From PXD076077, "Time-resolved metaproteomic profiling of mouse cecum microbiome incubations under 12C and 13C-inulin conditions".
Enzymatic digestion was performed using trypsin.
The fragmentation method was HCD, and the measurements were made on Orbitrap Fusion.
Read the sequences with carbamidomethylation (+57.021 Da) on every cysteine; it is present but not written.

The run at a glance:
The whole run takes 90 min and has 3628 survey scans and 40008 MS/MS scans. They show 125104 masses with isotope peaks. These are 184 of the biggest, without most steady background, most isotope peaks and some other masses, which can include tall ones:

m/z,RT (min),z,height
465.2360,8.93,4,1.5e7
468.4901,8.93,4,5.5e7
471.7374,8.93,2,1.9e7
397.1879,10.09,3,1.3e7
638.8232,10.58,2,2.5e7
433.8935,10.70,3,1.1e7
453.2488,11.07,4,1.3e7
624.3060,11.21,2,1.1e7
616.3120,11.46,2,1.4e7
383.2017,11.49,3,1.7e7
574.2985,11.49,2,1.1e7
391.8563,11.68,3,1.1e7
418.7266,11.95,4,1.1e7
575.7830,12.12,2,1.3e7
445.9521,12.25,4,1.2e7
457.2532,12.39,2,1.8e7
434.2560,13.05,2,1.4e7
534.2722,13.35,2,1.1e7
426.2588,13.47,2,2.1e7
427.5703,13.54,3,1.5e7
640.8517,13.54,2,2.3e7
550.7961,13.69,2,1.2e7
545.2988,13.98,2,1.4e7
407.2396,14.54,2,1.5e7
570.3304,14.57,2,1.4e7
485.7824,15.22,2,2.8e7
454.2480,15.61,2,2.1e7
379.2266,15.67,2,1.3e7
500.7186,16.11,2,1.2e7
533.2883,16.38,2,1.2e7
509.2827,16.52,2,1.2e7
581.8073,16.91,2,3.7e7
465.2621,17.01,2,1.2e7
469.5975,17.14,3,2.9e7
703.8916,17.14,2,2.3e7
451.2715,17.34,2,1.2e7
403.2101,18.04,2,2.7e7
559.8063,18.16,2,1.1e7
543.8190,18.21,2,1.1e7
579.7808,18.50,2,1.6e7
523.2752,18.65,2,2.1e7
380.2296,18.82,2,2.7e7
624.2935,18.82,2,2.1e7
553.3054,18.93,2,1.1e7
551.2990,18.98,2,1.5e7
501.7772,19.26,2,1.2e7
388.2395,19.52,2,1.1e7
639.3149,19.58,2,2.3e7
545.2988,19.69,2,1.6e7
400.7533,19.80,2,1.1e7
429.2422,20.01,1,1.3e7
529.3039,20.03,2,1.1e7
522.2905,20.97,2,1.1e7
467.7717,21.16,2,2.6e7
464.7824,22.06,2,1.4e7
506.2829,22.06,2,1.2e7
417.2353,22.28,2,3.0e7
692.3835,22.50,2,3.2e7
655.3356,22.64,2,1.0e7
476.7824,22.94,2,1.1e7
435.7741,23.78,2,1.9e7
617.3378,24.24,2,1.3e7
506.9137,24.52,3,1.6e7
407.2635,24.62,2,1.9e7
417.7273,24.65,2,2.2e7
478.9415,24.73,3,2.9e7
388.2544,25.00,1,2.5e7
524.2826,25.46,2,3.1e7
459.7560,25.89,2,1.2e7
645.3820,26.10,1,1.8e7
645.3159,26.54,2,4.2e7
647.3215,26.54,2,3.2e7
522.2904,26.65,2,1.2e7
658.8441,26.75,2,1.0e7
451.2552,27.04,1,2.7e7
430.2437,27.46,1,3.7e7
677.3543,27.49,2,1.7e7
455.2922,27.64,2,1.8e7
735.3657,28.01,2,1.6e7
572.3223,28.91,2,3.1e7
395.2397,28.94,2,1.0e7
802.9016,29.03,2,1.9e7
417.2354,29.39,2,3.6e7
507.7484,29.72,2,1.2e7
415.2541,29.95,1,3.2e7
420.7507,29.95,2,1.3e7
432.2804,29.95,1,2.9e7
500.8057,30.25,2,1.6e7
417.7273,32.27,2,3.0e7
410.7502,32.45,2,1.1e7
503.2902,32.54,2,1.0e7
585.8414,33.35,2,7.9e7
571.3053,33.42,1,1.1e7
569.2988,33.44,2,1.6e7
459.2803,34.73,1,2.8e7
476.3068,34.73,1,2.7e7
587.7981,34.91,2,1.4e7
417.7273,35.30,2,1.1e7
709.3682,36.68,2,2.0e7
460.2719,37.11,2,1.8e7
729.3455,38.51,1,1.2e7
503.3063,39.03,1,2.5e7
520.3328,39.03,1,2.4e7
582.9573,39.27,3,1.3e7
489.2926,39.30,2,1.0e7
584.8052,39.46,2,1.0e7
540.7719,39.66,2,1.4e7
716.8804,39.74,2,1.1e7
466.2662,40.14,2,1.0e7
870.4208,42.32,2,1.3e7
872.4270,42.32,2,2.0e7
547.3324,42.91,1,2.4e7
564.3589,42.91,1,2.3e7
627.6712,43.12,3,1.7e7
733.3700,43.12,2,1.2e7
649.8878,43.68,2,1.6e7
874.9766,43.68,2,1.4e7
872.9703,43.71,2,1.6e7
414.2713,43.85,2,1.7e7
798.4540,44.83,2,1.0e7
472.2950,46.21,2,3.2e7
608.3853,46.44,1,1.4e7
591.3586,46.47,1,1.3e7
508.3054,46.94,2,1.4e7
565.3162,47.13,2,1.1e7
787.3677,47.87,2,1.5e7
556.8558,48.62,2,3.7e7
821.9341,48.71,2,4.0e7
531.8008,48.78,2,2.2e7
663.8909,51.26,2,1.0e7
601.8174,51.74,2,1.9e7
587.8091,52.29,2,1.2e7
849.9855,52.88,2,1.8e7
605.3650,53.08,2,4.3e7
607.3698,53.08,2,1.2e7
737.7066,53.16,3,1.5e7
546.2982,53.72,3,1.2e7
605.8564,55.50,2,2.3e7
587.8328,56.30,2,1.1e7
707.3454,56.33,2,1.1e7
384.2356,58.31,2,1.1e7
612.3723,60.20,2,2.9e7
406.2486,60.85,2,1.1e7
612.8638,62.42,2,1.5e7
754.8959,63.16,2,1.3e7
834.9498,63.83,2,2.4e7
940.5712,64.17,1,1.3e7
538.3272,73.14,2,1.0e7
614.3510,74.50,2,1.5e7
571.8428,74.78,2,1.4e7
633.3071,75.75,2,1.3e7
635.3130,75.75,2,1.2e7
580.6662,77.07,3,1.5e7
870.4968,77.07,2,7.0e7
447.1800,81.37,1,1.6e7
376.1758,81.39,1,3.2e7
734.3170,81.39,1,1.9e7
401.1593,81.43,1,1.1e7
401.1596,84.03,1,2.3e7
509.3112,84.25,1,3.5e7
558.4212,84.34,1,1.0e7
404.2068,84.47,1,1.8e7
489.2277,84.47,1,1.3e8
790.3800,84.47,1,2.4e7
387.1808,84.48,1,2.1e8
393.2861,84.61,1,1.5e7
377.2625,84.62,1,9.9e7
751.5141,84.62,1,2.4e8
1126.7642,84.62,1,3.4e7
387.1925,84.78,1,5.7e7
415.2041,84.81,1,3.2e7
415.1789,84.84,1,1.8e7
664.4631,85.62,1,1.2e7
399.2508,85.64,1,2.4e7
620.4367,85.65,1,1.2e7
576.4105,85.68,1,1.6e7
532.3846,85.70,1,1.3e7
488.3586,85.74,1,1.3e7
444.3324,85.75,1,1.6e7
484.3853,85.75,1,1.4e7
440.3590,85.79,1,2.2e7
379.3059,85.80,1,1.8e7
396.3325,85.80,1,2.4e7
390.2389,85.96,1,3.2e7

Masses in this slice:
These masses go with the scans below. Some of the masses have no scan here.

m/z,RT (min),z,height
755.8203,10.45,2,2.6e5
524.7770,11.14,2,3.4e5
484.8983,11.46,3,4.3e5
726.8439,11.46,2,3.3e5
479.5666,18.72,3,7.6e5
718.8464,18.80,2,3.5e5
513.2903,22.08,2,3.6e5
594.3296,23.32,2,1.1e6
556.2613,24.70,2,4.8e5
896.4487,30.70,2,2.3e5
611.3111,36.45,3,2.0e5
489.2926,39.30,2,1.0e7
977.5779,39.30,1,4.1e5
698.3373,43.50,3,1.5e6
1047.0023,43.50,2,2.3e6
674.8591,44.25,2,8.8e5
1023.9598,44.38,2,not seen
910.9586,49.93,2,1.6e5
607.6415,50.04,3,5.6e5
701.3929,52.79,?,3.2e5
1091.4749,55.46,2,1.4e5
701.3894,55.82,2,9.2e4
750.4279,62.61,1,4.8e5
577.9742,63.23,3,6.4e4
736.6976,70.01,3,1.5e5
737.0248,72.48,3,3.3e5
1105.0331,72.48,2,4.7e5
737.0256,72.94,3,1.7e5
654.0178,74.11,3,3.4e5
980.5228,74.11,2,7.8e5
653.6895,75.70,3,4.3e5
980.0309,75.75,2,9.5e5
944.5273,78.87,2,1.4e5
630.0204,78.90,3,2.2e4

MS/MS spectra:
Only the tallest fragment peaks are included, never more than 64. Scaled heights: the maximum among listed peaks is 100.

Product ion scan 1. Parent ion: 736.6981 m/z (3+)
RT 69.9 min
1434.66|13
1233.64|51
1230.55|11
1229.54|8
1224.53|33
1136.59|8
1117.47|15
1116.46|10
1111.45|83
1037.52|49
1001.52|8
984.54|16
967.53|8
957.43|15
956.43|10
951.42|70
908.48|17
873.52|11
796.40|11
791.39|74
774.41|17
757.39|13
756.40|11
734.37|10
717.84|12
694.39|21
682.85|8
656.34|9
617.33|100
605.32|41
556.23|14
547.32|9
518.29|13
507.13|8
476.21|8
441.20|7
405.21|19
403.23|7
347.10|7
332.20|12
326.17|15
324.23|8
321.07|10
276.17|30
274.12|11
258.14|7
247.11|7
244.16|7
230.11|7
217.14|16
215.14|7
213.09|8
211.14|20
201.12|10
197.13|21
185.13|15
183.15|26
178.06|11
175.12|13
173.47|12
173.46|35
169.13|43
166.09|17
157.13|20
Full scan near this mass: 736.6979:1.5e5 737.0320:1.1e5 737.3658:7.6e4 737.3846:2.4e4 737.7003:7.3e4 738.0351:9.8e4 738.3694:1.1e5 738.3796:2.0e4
Fragment annotation:
ion	m/z
y1 +R	175.12
y2 +T	276.17
y3 +E	405.21
y4 +L	518.29
y5 +S	605.32
y6 +E	734.37
y7 +G	791.39
y8 +C	951.42
y8^2+	476.21
y9 +C	1111.45
y9^2+	556.23
y10 +I	1224.53
y12 +PI	1434.66
y12^2+	717.84
b2 +AL	185.13
b3 +F	332.20
b4 +A	403.23
b8	774.41
b10 +PI	984.54
b7-NH3	656.34
b8-H2O	756.40
b8-NH3	757.39
b10-NH3	967.53
a2	157.13
PI-CO internal	183.15
VT internal	201.12
PI internal	211.14
GVT internal	258.14
IC internal	274.12
CC internal	321.07
PII internal	324.23
CGE internal	347.10
CCGE internal	507.13
Match: ALFANGVTPIICCGESLETR (prob. 0.99)

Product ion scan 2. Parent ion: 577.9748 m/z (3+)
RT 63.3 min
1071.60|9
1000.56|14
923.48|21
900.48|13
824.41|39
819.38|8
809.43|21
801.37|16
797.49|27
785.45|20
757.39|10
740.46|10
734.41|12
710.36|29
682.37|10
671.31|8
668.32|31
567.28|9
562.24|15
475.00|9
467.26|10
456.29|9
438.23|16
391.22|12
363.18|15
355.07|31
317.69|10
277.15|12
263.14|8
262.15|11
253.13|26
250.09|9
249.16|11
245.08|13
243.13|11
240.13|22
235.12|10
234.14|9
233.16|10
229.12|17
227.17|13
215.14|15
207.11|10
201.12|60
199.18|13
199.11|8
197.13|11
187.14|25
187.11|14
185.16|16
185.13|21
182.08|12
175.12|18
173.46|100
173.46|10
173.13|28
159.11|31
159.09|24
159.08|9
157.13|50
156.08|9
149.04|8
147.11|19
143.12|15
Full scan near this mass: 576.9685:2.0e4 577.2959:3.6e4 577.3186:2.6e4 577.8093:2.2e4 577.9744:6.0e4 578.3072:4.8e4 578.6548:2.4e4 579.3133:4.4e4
Fragment annotation:
ion	m/z
y1 +K	147.11
y2 +S	234.14
y4 +GF	438.23
y5 +E	567.28
y6 +T	668.32
y8 +GV	824.41
y9 +V	923.48
b2 +TL	215.14
b6	710.36
b7 +V	809.43
b2-H2O	197.13
a2	187.14
Match: TLIHNMVVGVTEGFSK (prob. 0.99)

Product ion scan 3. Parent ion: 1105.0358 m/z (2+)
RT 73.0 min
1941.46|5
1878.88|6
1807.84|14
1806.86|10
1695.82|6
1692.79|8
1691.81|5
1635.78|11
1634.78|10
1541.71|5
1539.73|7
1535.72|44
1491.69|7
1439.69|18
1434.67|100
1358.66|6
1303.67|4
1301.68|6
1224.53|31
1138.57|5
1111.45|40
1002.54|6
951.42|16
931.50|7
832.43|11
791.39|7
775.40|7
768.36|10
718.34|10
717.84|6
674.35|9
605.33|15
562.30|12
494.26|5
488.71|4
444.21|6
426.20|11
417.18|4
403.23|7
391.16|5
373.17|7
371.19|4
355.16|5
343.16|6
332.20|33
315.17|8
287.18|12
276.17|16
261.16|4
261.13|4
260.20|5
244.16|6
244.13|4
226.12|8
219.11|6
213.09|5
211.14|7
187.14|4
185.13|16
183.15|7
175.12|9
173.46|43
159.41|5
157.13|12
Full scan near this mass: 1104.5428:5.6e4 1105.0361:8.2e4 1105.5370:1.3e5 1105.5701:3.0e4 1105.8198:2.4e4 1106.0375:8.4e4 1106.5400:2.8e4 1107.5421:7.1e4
Relative to scan 1, the neutral mass is about 0.98 Da heavier. Recurring here: scan 1's y2, y5, y7, y8, y9, y10, y12 and y12^2+. Shifted by that mass: scan 1's b8 to 775.40.
Fragment annotation:
ion	m/z
y1 +R	175.12
y2 +T	276.17
y5 +SLE	605.33
y7 +GE	791.39
y8 +C	951.42
y9 +C	1111.45
y10 +I	1224.53
y12 +PI	1434.67
y12^2+	717.84
y13 +T	1535.72
y13^2+	768.36
y14 +V	1634.78
y15 +G	1691.81
b2 +AL	185.13
b3 +F	332.20
b4 +A	403.23
b7 +N[Deamidated]GV	674.35
b8 +T	775.40
a2	157.13
PI-CO internal	183.15
PI internal	211.14
FA internal	219.11
LF internal	261.16
AN[Deamidated]GV internal	343.16
N[Deamidated]GVT internal	373.17
FAN[Deamidated]G internal	391.16
y12^2+ iso1	718.34
y14 iso1	1635.78
Match: ALFAN[Deamidated]GVTPIICCGESLETR (prob. 0.95)

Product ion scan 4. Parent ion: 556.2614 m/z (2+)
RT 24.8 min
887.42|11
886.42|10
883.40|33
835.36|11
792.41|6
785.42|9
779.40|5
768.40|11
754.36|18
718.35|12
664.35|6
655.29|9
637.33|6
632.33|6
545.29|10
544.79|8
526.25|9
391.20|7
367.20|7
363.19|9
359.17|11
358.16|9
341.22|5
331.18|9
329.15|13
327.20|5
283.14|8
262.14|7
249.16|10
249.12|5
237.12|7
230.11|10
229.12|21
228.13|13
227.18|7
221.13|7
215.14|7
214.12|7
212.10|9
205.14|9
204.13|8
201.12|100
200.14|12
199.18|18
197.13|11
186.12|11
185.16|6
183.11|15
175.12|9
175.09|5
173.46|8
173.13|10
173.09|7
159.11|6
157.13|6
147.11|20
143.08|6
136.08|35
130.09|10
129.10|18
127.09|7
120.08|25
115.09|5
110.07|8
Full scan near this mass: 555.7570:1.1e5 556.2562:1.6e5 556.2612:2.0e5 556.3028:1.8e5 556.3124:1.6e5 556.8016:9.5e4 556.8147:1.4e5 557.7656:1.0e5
Fragment annotation:
ion	m/z
y1 +K	147.11
y2 +D	262.14
y3 +T	363.19
y4 +Y	526.25
y5 +E	655.29
y6 +V	754.36
y7 +E	883.40
b2 +DI	229.12
b3 +E	358.16
y1-H2O	129.10
y1-NH3	130.09
a2	201.12
imm(Y)	136.08
Match: DIEVEYTDK (prob. 0.99)

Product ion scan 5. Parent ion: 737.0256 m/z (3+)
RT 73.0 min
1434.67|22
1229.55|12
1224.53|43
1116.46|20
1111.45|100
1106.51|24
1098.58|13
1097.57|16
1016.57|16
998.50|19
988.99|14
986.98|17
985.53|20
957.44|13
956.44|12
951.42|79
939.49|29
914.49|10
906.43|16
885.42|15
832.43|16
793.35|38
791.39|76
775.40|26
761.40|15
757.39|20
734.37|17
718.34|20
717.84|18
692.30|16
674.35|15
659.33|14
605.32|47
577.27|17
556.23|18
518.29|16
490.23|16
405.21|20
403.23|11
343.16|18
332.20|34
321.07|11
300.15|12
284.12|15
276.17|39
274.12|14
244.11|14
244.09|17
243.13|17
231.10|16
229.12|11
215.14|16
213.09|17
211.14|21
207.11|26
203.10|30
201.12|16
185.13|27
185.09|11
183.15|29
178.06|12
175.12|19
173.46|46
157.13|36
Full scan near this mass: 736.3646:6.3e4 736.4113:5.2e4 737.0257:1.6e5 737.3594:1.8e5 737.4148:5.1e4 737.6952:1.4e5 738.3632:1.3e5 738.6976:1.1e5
The same neutral mass as scan 3, at another charge and at about the same time. The peaks in common include scan 3's y2, y5, y7, y8, y9, y10, y12 and y12^2+.
Fragment annotation:
ion	m/z
y1 +R	175.12
y2 +T	276.17
y3 +E	405.21
y4 +L	518.29
y5 +S	605.32
y6 +E	734.37
y7 +G	791.39
y8 +C	951.42
y9 +C	1111.45
y9^2+	556.23
y10 +I	1224.53
y12 +PI	1434.67
y12^2+	717.84
b2 +AL	185.13
b3 +F	332.20
b4 +A	403.23
b7 +N[Deamidated]GV	674.35
b8 +T	775.40
b10 +PI	985.53
b8-H2O	757.39
a2	157.13
PI-CO internal	183.15
VT internal	201.12
ET-CO internal	203.10
PI internal	211.14
ET-H2O internal	213.09
LE-CO internal	215.14
ET internal	231.10
LE internal	243.13
AN[Deamidated]G internal	244.09
IC internal	274.12
CC internal	321.07
AN[Deamidated]GV internal	343.16
y12^2+ iso1	718.34
Match: ALFAN[Deamidated]GVTPIICCGESLETR (prob. 0.95)

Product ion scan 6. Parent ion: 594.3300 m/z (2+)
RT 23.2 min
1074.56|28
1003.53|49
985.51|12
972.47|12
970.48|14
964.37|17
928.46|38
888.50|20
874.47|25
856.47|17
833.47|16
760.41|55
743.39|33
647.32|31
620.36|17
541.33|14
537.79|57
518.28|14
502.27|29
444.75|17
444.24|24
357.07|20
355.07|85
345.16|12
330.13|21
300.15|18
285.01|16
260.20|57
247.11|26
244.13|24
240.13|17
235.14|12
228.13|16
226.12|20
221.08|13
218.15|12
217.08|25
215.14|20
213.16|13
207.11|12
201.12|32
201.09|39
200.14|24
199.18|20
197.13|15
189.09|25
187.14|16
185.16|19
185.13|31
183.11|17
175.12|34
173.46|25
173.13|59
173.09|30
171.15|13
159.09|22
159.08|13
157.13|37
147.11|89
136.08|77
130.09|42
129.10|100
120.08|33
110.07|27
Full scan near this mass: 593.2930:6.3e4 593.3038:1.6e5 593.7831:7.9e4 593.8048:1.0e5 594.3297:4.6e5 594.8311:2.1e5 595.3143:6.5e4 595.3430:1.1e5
Fragment annotation: no ion series assigned
Match: none found

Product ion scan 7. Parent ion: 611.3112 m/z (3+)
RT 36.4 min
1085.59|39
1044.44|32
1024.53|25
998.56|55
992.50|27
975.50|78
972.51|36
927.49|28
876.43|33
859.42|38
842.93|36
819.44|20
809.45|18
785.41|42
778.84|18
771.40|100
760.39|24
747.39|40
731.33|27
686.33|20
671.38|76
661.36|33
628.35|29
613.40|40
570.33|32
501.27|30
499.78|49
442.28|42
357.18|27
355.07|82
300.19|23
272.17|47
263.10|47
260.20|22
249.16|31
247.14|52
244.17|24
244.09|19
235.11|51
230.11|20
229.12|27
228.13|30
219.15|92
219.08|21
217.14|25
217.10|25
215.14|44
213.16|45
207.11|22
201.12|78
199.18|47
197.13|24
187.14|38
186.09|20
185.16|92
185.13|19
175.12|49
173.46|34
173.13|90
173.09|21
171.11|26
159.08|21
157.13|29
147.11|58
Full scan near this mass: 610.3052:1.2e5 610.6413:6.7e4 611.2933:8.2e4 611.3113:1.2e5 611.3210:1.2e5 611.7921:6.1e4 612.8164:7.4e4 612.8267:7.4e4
Fragment annotation:
ion	m/z
y1 +R	175.12
y2 +P	272.17
y6	731.33
y7 +K	859.42
y8 +I	972.51
y9 +I	1085.59
y11^2+ +AV	628.35
y14^2+ +ENA	785.41
y15^2+ +D	842.93
b2 +FD	263.10
a2	235.11
Match: FDENAAVIIKDDQTPR (prob. 0.90); FDENAAVIIKEDNTPR (prob. 0.05)

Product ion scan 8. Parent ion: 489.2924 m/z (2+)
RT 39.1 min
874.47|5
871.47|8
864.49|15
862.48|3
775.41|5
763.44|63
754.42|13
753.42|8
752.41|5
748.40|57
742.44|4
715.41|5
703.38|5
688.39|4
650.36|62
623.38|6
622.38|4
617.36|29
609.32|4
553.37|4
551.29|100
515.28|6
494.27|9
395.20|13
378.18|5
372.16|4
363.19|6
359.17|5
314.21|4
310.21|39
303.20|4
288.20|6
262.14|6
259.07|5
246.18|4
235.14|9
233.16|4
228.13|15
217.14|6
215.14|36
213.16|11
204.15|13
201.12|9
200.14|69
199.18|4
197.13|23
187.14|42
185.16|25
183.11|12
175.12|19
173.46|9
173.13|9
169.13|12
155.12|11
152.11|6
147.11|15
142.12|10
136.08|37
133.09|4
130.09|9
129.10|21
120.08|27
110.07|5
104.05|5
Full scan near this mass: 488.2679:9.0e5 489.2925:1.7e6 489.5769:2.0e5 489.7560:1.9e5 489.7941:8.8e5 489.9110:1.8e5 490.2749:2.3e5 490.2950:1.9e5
Fragment annotation:
ion	m/z
y1 +R	175.12
y3 +GY	395.20
y4 +V	494.27
y5 +G	551.29
y6 +V	650.36
y7 +L	763.44
y8 +T	864.49
b2 +LT	215.14
y3-NH3	378.18
b2-H2O	197.13
b3-H2O	310.21
a2	187.14
LV-CO internal	185.16
LV internal	213.16
TLV internal	314.21
imm(Y)	136.08
Match: LTLVGVGYR (prob. 0.99)

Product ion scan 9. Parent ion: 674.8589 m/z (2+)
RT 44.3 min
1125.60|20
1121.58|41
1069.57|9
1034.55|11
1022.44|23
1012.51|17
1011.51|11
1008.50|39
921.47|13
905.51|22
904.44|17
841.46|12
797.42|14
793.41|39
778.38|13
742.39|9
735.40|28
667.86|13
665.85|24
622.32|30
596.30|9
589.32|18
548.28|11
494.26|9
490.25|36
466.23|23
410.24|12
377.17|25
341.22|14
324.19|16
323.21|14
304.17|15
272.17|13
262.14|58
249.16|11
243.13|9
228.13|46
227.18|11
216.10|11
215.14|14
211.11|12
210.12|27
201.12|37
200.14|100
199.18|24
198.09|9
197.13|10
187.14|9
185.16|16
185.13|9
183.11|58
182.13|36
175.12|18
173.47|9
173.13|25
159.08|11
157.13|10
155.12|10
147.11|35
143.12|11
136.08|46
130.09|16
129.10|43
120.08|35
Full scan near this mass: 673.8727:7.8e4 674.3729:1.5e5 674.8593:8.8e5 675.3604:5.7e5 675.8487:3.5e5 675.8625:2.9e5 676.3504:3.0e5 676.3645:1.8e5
Fragment annotation:
ion	m/z
y1 +K	147.11
y2 +D	262.14
y3 +D	377.17
y4 +L	490.25
y5 +V	589.32
y7 +GF	793.41
y8 +Q	921.47
y9 +S	1008.50
y10 +L	1121.58
b2 +QV	228.13
b3 +L	341.22
y1-H2O	129.10
y1-NH3	130.09
y8-NH3	904.44
b2-H2O	210.12
b2-NH3	211.11
b3-H2O	323.21
b3-NH3	324.19
b4-H2O	410.24
b6-NH3	596.30
b7-H2O	742.39
b8-H2O	841.46
b10-H2O	1069.57
a2	200.14
precursor-H2O^2+	665.85
LS-CO internal	173.13
LS-H2O internal	183.11
SQ-H2O internal	198.09
LS internal	201.12
SQ internal	216.10
GFV internal	304.17
imm(F)	120.08
Match: QVLSQGFVLDDK (prob. 0.99)

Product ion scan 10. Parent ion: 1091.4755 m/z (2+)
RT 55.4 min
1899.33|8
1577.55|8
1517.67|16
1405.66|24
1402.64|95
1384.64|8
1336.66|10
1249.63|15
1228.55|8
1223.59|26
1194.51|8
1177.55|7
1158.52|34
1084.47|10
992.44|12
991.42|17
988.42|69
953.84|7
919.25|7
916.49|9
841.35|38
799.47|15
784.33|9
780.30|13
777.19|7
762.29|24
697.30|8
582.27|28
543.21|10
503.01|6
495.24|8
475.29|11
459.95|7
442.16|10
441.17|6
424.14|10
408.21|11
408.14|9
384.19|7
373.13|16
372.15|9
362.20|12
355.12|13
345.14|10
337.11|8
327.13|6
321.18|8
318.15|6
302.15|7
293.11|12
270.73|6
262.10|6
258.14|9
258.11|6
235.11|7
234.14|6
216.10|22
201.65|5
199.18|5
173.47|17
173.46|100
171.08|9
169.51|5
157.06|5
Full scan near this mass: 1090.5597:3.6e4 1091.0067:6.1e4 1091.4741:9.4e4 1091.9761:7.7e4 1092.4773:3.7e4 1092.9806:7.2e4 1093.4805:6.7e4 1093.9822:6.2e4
Fragment annotation:
ion	m/z
y2 +SK	234.14
y3 +S	321.18
y4 +S	408.21
y5 +S	495.24
y6 +S	582.27
y7 +D	697.30
y8 +S	784.33
y9 +G	841.35
y10 +F	988.42
y12 +GI	1158.52
y14 +PF	1402.64
y15 +D	1517.67
b2 +QS	216.10
b8	780.30
b12	1194.51
y11-NH3	1084.47
y14-H2O	1384.64
b4-H2O	372.15
b4-NH3	373.13
b8-H2O	762.29
SSS internal	262.10
PFG internal	302.15
Match: QSSSSTSDPFGIFGSDSSSSSK (prob. 0.99)

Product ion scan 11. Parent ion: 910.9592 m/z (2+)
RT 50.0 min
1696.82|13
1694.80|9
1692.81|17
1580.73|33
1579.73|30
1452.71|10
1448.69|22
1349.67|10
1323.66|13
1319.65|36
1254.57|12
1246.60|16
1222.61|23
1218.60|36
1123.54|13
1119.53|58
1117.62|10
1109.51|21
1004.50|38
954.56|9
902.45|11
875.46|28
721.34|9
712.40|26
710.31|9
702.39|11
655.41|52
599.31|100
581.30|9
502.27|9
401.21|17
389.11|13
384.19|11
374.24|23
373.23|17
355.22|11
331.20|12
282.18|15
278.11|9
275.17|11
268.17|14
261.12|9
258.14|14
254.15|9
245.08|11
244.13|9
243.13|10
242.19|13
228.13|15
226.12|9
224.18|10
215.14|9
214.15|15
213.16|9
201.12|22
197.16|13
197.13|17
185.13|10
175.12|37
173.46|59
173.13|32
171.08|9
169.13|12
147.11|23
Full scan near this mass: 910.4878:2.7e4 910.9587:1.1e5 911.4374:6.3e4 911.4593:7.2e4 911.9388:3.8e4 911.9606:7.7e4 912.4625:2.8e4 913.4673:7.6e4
Fragment annotation:
ion	m/z
y1 +R	175.12
y3 +PE	401.21
y5 +PT	599.31
y6 +I	712.40
y7 +Y	875.46
y8 +E	1004.50
y9 +D	1119.53
y10 +V	1218.60
y12 +ET	1448.69
y13 +M	1579.73
y14 +L	1692.81
b2 +KL	242.19
b3 +M	373.23
b4 +E	502.27
b6 +TV	702.39
b9 +DEY	1109.51
b10 +I	1222.61
b11 +P	1319.65
y3-NH3	384.19
y5-H2O	581.30
b2-H2O	224.18
b3-H2O	355.22
precursor-NH3^2+	902.45
TV-CO internal	173.13
TV internal	201.12
DE internal	245.08
y13 iso1	1580.73
Match: KLMETVDEYIPTPER (prob. 0.99)

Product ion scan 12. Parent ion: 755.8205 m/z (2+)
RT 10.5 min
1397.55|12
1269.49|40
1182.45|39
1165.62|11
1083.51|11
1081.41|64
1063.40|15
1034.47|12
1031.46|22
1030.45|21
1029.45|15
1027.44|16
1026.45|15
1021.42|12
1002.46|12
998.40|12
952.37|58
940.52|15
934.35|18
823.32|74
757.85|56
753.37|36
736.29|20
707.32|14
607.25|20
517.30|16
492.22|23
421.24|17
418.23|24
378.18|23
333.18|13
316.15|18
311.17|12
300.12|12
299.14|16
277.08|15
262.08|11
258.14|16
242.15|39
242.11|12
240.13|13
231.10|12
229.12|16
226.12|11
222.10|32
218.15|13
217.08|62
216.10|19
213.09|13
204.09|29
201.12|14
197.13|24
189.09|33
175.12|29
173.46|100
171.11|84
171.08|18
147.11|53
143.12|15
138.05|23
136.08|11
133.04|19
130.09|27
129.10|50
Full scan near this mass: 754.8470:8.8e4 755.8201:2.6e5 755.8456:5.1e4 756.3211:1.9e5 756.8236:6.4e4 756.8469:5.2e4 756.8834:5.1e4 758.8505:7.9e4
Fragment annotation:
ion	m/z
y1 +K	147.11
y2 +A	218.15
y3 +C	378.18
y4 +N	492.22
y5 +D	607.25
y6 +E	736.29
y7 +S	823.32
y8 +E	952.37
y9 +E	1081.41
y10 +T	1182.45
y11 +S	1269.49
y13 +GA	1397.55
b2 +LG	171.11
b3 +A	242.15
y1-H2O	129.10
y1-NH3	130.09
y2-NH3	201.12
y8-H2O	934.35
y9-H2O	1063.40
b4-H2O	311.17
a2	143.12
ST-H2O internal	171.08
ST internal	189.09
TE-H2O internal	213.09
GAS internal	216.10
ES internal	217.08
TE internal	231.10
imm(C(cam))	133.04
Match: LGASTEESEDNCAK (prob. 0.99)

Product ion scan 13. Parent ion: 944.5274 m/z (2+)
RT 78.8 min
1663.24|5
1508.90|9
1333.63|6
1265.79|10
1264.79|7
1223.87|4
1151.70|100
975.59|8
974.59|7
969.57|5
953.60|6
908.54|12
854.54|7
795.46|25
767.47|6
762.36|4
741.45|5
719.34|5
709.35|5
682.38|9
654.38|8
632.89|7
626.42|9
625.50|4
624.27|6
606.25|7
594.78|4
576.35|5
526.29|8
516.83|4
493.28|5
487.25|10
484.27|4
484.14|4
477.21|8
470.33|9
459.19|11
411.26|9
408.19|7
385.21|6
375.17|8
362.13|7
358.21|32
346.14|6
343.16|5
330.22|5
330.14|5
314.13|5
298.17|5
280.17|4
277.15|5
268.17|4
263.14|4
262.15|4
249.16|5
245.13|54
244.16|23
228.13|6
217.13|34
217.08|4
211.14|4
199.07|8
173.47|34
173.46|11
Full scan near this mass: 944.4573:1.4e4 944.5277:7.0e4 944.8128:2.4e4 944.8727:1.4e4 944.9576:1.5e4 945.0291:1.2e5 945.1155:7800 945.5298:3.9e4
Fragment annotation:
ion	m/z
y2 +PK	244.16
y4 +LL	470.33
y6 +GV	626.42
y7 +D	741.45
y8 +I	854.54
y9 +V	953.60
y11 +PT	1151.70
y11^2+	576.35
y12 +L	1264.79
y12^2+	632.89
y14 +PF	1508.90
b2 +ES	217.08
b5 +YPF	624.27
b2-H2O	199.07
b3-H2O	362.13
b4-H2O	459.19
b5-H2O	606.25
b6-H2O	719.34
PTV-H2O internal	280.17
PTV internal	298.17
PFL internal	358.21
VIDG internal	385.21
YPF internal	408.19
LPTV internal	411.26
PTVID internal	526.29
y12 iso1	1265.79
Match: ESYPFLPTVIDGVLLPK (prob. 0.99)

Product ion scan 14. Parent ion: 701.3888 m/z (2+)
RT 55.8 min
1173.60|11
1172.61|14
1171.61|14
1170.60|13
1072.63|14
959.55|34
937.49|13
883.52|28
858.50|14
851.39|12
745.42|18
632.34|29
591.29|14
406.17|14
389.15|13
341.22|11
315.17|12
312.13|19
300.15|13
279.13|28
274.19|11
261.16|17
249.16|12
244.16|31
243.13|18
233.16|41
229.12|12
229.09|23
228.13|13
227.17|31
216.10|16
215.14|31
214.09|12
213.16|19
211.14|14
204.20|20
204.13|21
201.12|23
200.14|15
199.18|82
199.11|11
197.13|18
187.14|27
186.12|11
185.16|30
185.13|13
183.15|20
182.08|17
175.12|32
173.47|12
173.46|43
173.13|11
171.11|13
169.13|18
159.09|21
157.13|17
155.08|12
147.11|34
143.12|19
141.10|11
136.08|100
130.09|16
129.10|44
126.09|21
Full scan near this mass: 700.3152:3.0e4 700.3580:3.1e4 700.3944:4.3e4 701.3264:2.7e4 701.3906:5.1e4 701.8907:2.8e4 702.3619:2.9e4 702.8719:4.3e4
Fragment annotation:
ion	m/z
y1 +R	175.12
y6	632.34
y7 +I	745.42
y8 +L	858.50
y9 +T	959.55
y10 +L	1072.63
b2 +NN	229.09
b3-H2O	312.13
Match: NNTLTLIGIEASR (prob. 0.45); NNTLTLLGIEASR (prob. 0.45)

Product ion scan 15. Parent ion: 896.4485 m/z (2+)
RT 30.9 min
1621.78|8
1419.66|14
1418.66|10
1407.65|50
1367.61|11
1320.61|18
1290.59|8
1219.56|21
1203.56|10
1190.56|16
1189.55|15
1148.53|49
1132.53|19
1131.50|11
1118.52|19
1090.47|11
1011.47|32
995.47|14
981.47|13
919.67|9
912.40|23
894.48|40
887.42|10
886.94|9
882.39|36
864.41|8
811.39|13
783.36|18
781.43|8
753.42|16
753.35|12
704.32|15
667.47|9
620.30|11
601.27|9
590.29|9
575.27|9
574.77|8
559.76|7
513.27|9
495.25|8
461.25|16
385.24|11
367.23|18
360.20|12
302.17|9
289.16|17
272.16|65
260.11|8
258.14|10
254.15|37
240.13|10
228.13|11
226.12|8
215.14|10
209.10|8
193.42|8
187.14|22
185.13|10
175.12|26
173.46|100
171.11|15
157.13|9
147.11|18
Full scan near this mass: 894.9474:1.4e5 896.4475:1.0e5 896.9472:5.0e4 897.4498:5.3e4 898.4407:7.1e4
Fragment annotation: no ion series assigned
Match: not identified

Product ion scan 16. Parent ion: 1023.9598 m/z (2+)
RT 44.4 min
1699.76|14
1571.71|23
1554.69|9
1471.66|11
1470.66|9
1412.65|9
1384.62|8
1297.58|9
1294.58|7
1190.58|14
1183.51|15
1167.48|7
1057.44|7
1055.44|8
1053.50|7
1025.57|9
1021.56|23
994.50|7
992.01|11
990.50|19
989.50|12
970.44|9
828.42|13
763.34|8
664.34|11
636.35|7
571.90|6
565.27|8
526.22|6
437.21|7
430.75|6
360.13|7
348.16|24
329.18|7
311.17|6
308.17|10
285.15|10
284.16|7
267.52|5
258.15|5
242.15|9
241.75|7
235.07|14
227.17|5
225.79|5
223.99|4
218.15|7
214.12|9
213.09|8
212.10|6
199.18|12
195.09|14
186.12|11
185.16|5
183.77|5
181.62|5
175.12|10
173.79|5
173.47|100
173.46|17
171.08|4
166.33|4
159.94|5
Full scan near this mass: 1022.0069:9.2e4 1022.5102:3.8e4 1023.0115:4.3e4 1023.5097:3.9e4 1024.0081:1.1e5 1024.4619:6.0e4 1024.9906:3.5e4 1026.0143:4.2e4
Fragment annotation:
ion	m/z
y1 +R	175.12
y6	763.34
y8 +YE	1055.44
y9 +Q	1183.51
y12 +SSI	1470.66
y13 +T	1571.71
y14 +Q	1699.76
b2 +M[Oxidation]S	235.07
b3 +I	348.16
y13-NH3	1554.69
b2-CH4SO	171.08
b3-CH4SO	284.16
y12 iso1	1471.66
Match: M[Oxidation]SIQTSSIQYENDDLMR (prob. 0.99)

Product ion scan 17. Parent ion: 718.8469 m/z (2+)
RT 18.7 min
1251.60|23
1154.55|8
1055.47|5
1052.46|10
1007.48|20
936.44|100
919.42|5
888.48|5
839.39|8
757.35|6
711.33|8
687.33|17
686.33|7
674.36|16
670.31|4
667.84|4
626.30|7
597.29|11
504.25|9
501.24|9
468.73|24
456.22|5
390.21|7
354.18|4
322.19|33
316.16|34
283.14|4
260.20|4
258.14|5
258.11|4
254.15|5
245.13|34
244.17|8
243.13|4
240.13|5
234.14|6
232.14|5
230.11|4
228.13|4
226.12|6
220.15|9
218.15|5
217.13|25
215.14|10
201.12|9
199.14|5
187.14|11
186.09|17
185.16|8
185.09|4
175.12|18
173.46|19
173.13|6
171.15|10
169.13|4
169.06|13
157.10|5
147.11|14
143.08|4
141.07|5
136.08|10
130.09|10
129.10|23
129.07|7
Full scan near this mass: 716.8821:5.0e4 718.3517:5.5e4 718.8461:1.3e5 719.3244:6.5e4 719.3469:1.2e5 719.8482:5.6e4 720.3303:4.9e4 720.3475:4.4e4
Fragment annotation:
ion	m/z
y1 +R	175.12
y2 +G	232.14
y5 +PMH	597.29
y6 +N	711.33
y8 +GA	839.39
y9 +P	936.44
y9^2+	468.73
y10 +A	1007.48
y10^2+	504.25
y11 +F	1154.55
y12 +P	1251.60
y12^2+	626.30
b2 +GQ	186.09
b3 +P	283.14
b5 +FA	501.24
y9-NH3	919.42
b2-NH3	169.06
APG internal	226.12
PFA internal	316.16
Match: GQPFAPGANPMHGR (prob. 0.99)

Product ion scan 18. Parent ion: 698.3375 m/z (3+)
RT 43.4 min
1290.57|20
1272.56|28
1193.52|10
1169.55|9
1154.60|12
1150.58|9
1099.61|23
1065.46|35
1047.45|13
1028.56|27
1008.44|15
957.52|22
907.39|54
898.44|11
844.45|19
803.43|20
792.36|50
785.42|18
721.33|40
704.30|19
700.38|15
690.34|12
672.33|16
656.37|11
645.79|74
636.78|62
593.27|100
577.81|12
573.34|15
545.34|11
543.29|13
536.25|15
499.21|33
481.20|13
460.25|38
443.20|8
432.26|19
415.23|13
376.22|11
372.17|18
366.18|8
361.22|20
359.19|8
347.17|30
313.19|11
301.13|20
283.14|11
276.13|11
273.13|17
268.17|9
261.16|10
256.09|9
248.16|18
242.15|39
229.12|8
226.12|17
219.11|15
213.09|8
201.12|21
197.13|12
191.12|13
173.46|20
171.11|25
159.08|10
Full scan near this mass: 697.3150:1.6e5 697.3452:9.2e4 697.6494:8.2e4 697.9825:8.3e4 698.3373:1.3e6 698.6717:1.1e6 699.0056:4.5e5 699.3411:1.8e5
Fragment annotation:
ion	m/z
y2 +TK	248.16
y3 +Q	376.22
y4 +C	536.25
y5 +G	593.27
y6 +Q	721.33
y7 +A	792.36
y8 +D	907.39
y9 +T	1008.44
y10 +G	1065.46
y12 +GA	1193.52
y13 +P	1290.57
y13^2+	645.79
b2 +LG	171.11
b3 +A	242.15
b5 +FA	460.25
b6 +L	573.34
b8 +TE	803.43
y3-NH3	359.19
y6-NH3	704.30
y10-H2O	1047.45
y13-H2O	1272.56
y13-H2O^2+	636.78
b7-H2O	656.37
b8-H2O	785.42
a5	432.26
a6	545.34
GT internal	159.08
AF-CO internal	191.12
AF internal	219.11
PGA internal	226.12
GAF internal	276.13
PGAG internal	283.14
GAFA internal	347.17
PGAGTD internal	499.21
Match: LGAFALTEPGAGTDAQGCQTK (prob. 0.99)

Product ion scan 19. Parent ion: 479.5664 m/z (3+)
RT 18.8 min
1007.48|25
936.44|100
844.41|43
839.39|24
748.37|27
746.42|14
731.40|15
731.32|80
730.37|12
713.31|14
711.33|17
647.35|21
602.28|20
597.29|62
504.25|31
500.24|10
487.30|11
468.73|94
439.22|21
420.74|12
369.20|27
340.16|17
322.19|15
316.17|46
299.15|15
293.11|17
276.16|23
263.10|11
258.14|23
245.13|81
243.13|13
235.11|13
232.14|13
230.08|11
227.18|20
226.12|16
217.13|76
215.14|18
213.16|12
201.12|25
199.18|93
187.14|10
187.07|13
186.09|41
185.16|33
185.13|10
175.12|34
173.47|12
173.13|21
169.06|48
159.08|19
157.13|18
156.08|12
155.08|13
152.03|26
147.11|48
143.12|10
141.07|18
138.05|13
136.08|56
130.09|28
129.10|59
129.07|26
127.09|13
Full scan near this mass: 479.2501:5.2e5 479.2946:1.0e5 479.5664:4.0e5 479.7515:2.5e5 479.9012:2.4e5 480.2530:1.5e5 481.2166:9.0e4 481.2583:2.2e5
Same neutral mass as scan 17, at another charge and at about the same time. Shared peaks include that scan's y2, y5, y6, y8, y9, y9^2+, y10 and y10^2+.
Fragment annotation:
ion	m/z
y1 +R	175.12
y2 +G	232.14
y3 +H	369.20
y4 +M	500.24
y5 +P	597.29
y5^2+	299.15
y6 +N	711.33
y8 +GA	839.39
y9 +P	936.44
y9^2+	468.73
y10 +A	1007.48
y10^2+	504.25
b2 +GQ	186.09
b2-NH3	169.06
APG internal	226.12
PFA internal	316.17
PGAN internal	340.16
Match: GQPFAPGANPMHGR (prob. 0.99)

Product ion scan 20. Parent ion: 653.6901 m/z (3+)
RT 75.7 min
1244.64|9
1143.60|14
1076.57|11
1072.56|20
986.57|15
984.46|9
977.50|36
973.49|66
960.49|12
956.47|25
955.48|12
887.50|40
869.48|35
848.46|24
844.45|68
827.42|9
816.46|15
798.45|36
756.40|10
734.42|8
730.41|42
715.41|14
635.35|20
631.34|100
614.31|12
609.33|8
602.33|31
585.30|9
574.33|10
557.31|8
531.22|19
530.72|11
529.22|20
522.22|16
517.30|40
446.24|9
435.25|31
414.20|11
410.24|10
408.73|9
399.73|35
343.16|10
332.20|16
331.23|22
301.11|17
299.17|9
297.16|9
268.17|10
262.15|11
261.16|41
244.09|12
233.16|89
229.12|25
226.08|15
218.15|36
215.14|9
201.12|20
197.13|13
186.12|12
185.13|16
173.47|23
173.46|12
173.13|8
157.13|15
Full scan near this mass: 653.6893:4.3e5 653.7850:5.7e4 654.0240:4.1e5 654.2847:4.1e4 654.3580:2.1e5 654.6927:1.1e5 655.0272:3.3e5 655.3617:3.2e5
Fragment annotation:
ion	m/z
y2 +AK	218.15
y3 +I	331.23
y5 +GE	517.30
y6 +N	631.34
y7 +V	730.41
y8 +N	844.45
y9 +E	973.49
y10 +V	1072.56
y11 +A	1143.60
y12 +T	1244.64
b2 +FL	261.16
b4 +GQ	446.24
b6 +GV	602.33
b7 +L	715.41
b8 +T	816.46
b9 +A	887.50
b10 +V	986.57
y2-NH3	201.12
y6-NH3	614.31
y8-NH3	827.42
y9-H2O	955.48
y9-NH3	956.47
b6-NH3	585.30
b8-H2O	798.45
b9-H2O	869.48
a2	233.16
a6	574.33
IA-CO internal	157.13
IA internal	185.13
LT-H2O internal	197.13
LT internal	215.14
EN-H2O internal	226.08
VE internal	229.12
EN internal	244.09
LGQ internal	299.17
NGE internal	301.11
VEN internal	343.16
AVEN internal	414.20
Match: FLGQGVLTAVENVNGEIAK (prob. 0.99)

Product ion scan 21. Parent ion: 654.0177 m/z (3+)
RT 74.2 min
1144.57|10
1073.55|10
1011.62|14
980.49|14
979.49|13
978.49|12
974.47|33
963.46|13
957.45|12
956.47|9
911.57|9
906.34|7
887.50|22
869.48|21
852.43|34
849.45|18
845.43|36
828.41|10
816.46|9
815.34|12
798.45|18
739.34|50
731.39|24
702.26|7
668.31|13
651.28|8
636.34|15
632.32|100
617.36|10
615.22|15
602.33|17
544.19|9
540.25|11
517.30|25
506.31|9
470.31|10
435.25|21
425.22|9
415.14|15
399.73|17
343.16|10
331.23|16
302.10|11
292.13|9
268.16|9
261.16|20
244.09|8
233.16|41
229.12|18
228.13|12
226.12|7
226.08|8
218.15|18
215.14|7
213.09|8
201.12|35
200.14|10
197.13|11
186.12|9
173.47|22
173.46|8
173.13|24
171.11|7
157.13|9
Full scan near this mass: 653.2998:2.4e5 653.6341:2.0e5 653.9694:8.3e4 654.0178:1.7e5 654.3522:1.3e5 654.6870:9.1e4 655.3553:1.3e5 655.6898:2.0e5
Against scan 20, this peptide measures about 0.98 Da heavier. Shared peaks include scan 20's b2, b6, b8, b9, y2, y3 and y5. Moved by the same mass: that scan's y6 to 632.32, y7 to 731.39, y8 to 845.43, y9 to 974.47, y10 to 1073.55.
Fragment annotation:
ion	m/z
y2 +AK	218.15
y3 +I	331.23
y5 +GE	517.30
y6 +N[Deamidated]	632.32
y7 +V	731.39
y8 +N	845.43
y9 +E	974.47
y10 +V	1073.55
b2 +FL	261.16
b6	602.33
b8 +LT	816.46
b9 +A	887.50
y2-H2O	200.14
y2-NH3	201.12
y8-NH3	828.41
y9-H2O	956.47
y9-NH3	957.45
b8-H2O	798.45
b9-H2O	869.48
a2	233.16
LG internal	171.11
LT-H2O internal	197.13
LT internal	215.14
EN-H2O internal	226.08
VE internal	229.12
EN internal	244.09
N[Deamidated]GE internal	302.10
VEN internal	343.16
Match: FLGQGVLTAVENVN[Deamidated]GEIAK (prob. 0.99)

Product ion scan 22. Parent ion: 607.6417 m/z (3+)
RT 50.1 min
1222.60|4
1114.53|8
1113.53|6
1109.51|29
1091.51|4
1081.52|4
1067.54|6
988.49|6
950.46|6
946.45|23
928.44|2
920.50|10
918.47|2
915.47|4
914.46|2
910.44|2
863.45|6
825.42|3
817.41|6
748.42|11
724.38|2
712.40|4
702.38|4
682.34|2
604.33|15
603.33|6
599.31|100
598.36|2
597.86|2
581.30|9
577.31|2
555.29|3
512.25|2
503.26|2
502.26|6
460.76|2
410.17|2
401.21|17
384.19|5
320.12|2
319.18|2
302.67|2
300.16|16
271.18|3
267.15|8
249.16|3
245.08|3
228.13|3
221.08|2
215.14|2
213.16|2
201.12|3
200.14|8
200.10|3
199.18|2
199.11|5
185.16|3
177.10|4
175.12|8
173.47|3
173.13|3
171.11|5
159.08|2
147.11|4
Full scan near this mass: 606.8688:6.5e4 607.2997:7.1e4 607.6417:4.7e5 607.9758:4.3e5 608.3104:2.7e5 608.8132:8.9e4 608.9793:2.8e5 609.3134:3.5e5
Same neutral mass as scan 11, in a different charge state and at about the same time. The peaks in common include that scan's b4, b6, b9, b10, y1, y3, y5 and y6.
Fragment annotation:
ion	m/z
y1 +R	175.12
y3 +PE	401.21
y5 +PT	599.31
y5^2+	300.16
y6 +I	712.40
b4	502.26
b6 +TV	702.38
b7 +D	817.41
b8 +E	946.45
b9 +Y	1109.51
b10 +I	1222.60
y3-NH3	384.19
y5-H2O	581.30
b8-H2O	928.44
b9-H2O	1091.51
a9	1081.52
PT-CO internal	171.11
TV-CO internal	173.13
PT internal	199.11
TV internal	201.12
DE internal	245.08
Match: KLMETVDEYIPTPER (prob. 0.99)

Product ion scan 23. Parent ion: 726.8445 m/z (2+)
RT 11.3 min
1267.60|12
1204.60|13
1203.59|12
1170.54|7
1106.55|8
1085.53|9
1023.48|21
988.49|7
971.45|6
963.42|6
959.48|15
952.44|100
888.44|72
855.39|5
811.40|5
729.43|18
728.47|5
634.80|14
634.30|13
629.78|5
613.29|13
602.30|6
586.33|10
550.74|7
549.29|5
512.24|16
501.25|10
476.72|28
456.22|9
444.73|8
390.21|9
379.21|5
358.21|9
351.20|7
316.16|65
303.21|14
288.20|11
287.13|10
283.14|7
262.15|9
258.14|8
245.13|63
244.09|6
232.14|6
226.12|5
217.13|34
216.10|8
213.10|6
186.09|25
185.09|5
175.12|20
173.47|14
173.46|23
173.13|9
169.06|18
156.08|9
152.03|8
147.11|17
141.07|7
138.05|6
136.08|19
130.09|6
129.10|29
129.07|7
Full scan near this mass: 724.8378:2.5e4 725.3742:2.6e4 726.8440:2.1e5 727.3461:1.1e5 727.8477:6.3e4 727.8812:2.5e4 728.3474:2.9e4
Relative to scan 17, the neutral mass is about 16.00 Da heavier. The peaks in common include scan 17's b2, b3, b5, y1 and y2. Shifted by that mass, divided by the ion's charge: that scan's y5 to 613.29, y8 to 855.39, y9 to 952.44, y9^2+ to 476.72, y10 to 1023.48.
Fragment annotation:
ion	m/z
y1 +R	175.12
y2 +G	232.14
y5 +PM[Oxidation]H	613.29
y8 +GAN	855.39
y9 +P	952.44
y9^2+	476.72
y10 +A	1023.48
y10^2+	512.24
y11 +F	1170.54
y12 +P	1267.60
y12^2+	634.30
b2 +GQ	186.09
b3 +P	283.14
b5 +FA	501.25
y5-CH4SO	549.29
y9-CH4SO	888.44
y9-CH4SO^2+	444.73
y10-CH4SO	959.48
y11-CH4SO	1106.55
y12-CH4SO	1203.59
y12-CH4SO^2+	602.30
b2-NH3	169.06
APG internal	226.12
PFA internal	316.16
y12^2+ iso1	634.80
y12-CH4SO iso1	1204.60
Match: GQPFAPGANPM[Oxidation]HGR (prob. 0.99)

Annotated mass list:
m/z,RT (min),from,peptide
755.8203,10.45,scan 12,LGASTEESEDNCAK
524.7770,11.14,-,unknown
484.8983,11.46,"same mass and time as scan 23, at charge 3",GQPFAPGANPM[Oxidation]HGR
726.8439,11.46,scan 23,GQPFAPGANPM[Oxidation]HGR
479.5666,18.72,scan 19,GQPFAPGANPMHGR
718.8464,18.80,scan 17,GQPFAPGANPMHGR
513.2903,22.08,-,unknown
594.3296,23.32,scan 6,unknown
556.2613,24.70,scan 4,DIEVEYTDK
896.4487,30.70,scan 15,unknown
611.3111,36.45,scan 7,FDENAAVIIKDDQTPR
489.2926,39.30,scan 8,LTLVGVGYR
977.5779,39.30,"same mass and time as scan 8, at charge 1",LTLVGVGYR
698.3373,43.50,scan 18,LGAFALTEPGAGTDAQGCQTK
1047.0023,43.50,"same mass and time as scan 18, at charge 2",LGAFALTEPGAGTDAQGCQTK
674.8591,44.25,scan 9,QVLSQGFVLDDK
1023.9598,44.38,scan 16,M[Oxidation]SIQTSSIQYENDDLMR
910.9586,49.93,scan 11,KLMETVDEYIPTPER
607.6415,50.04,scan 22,KLMETVDEYIPTPER
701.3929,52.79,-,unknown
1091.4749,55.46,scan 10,QSSSSTSDPFGIFGSDSSSSSK
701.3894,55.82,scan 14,NNTLTLIGIEASR (I or L uncertain)
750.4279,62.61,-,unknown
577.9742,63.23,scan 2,TLIHNMVVGVTEGFSK
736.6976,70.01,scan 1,ALFANGVTPIICCGESLETR
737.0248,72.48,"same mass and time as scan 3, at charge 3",ALFAN[Deamidated]GVTPIICCGESLETR
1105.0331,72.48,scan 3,ALFAN[Deamidated]GVTPIICCGESLETR
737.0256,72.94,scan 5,ALFAN[Deamidated]GVTPIICCGESLETR
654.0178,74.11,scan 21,FLGQGVLTAVENVN[Deamidated]GEIAK
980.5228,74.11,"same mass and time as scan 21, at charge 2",FLGQGVLTAVENVN[Deamidated]GEIAK
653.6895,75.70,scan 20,FLGQGVLTAVENVNGEIAK
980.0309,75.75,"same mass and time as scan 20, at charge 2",FLGQGVLTAVENVNGEIAK
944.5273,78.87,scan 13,ESYPFLPTVIDGVLLPK
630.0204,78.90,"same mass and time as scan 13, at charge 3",ESYPFLPTVIDGVLLPK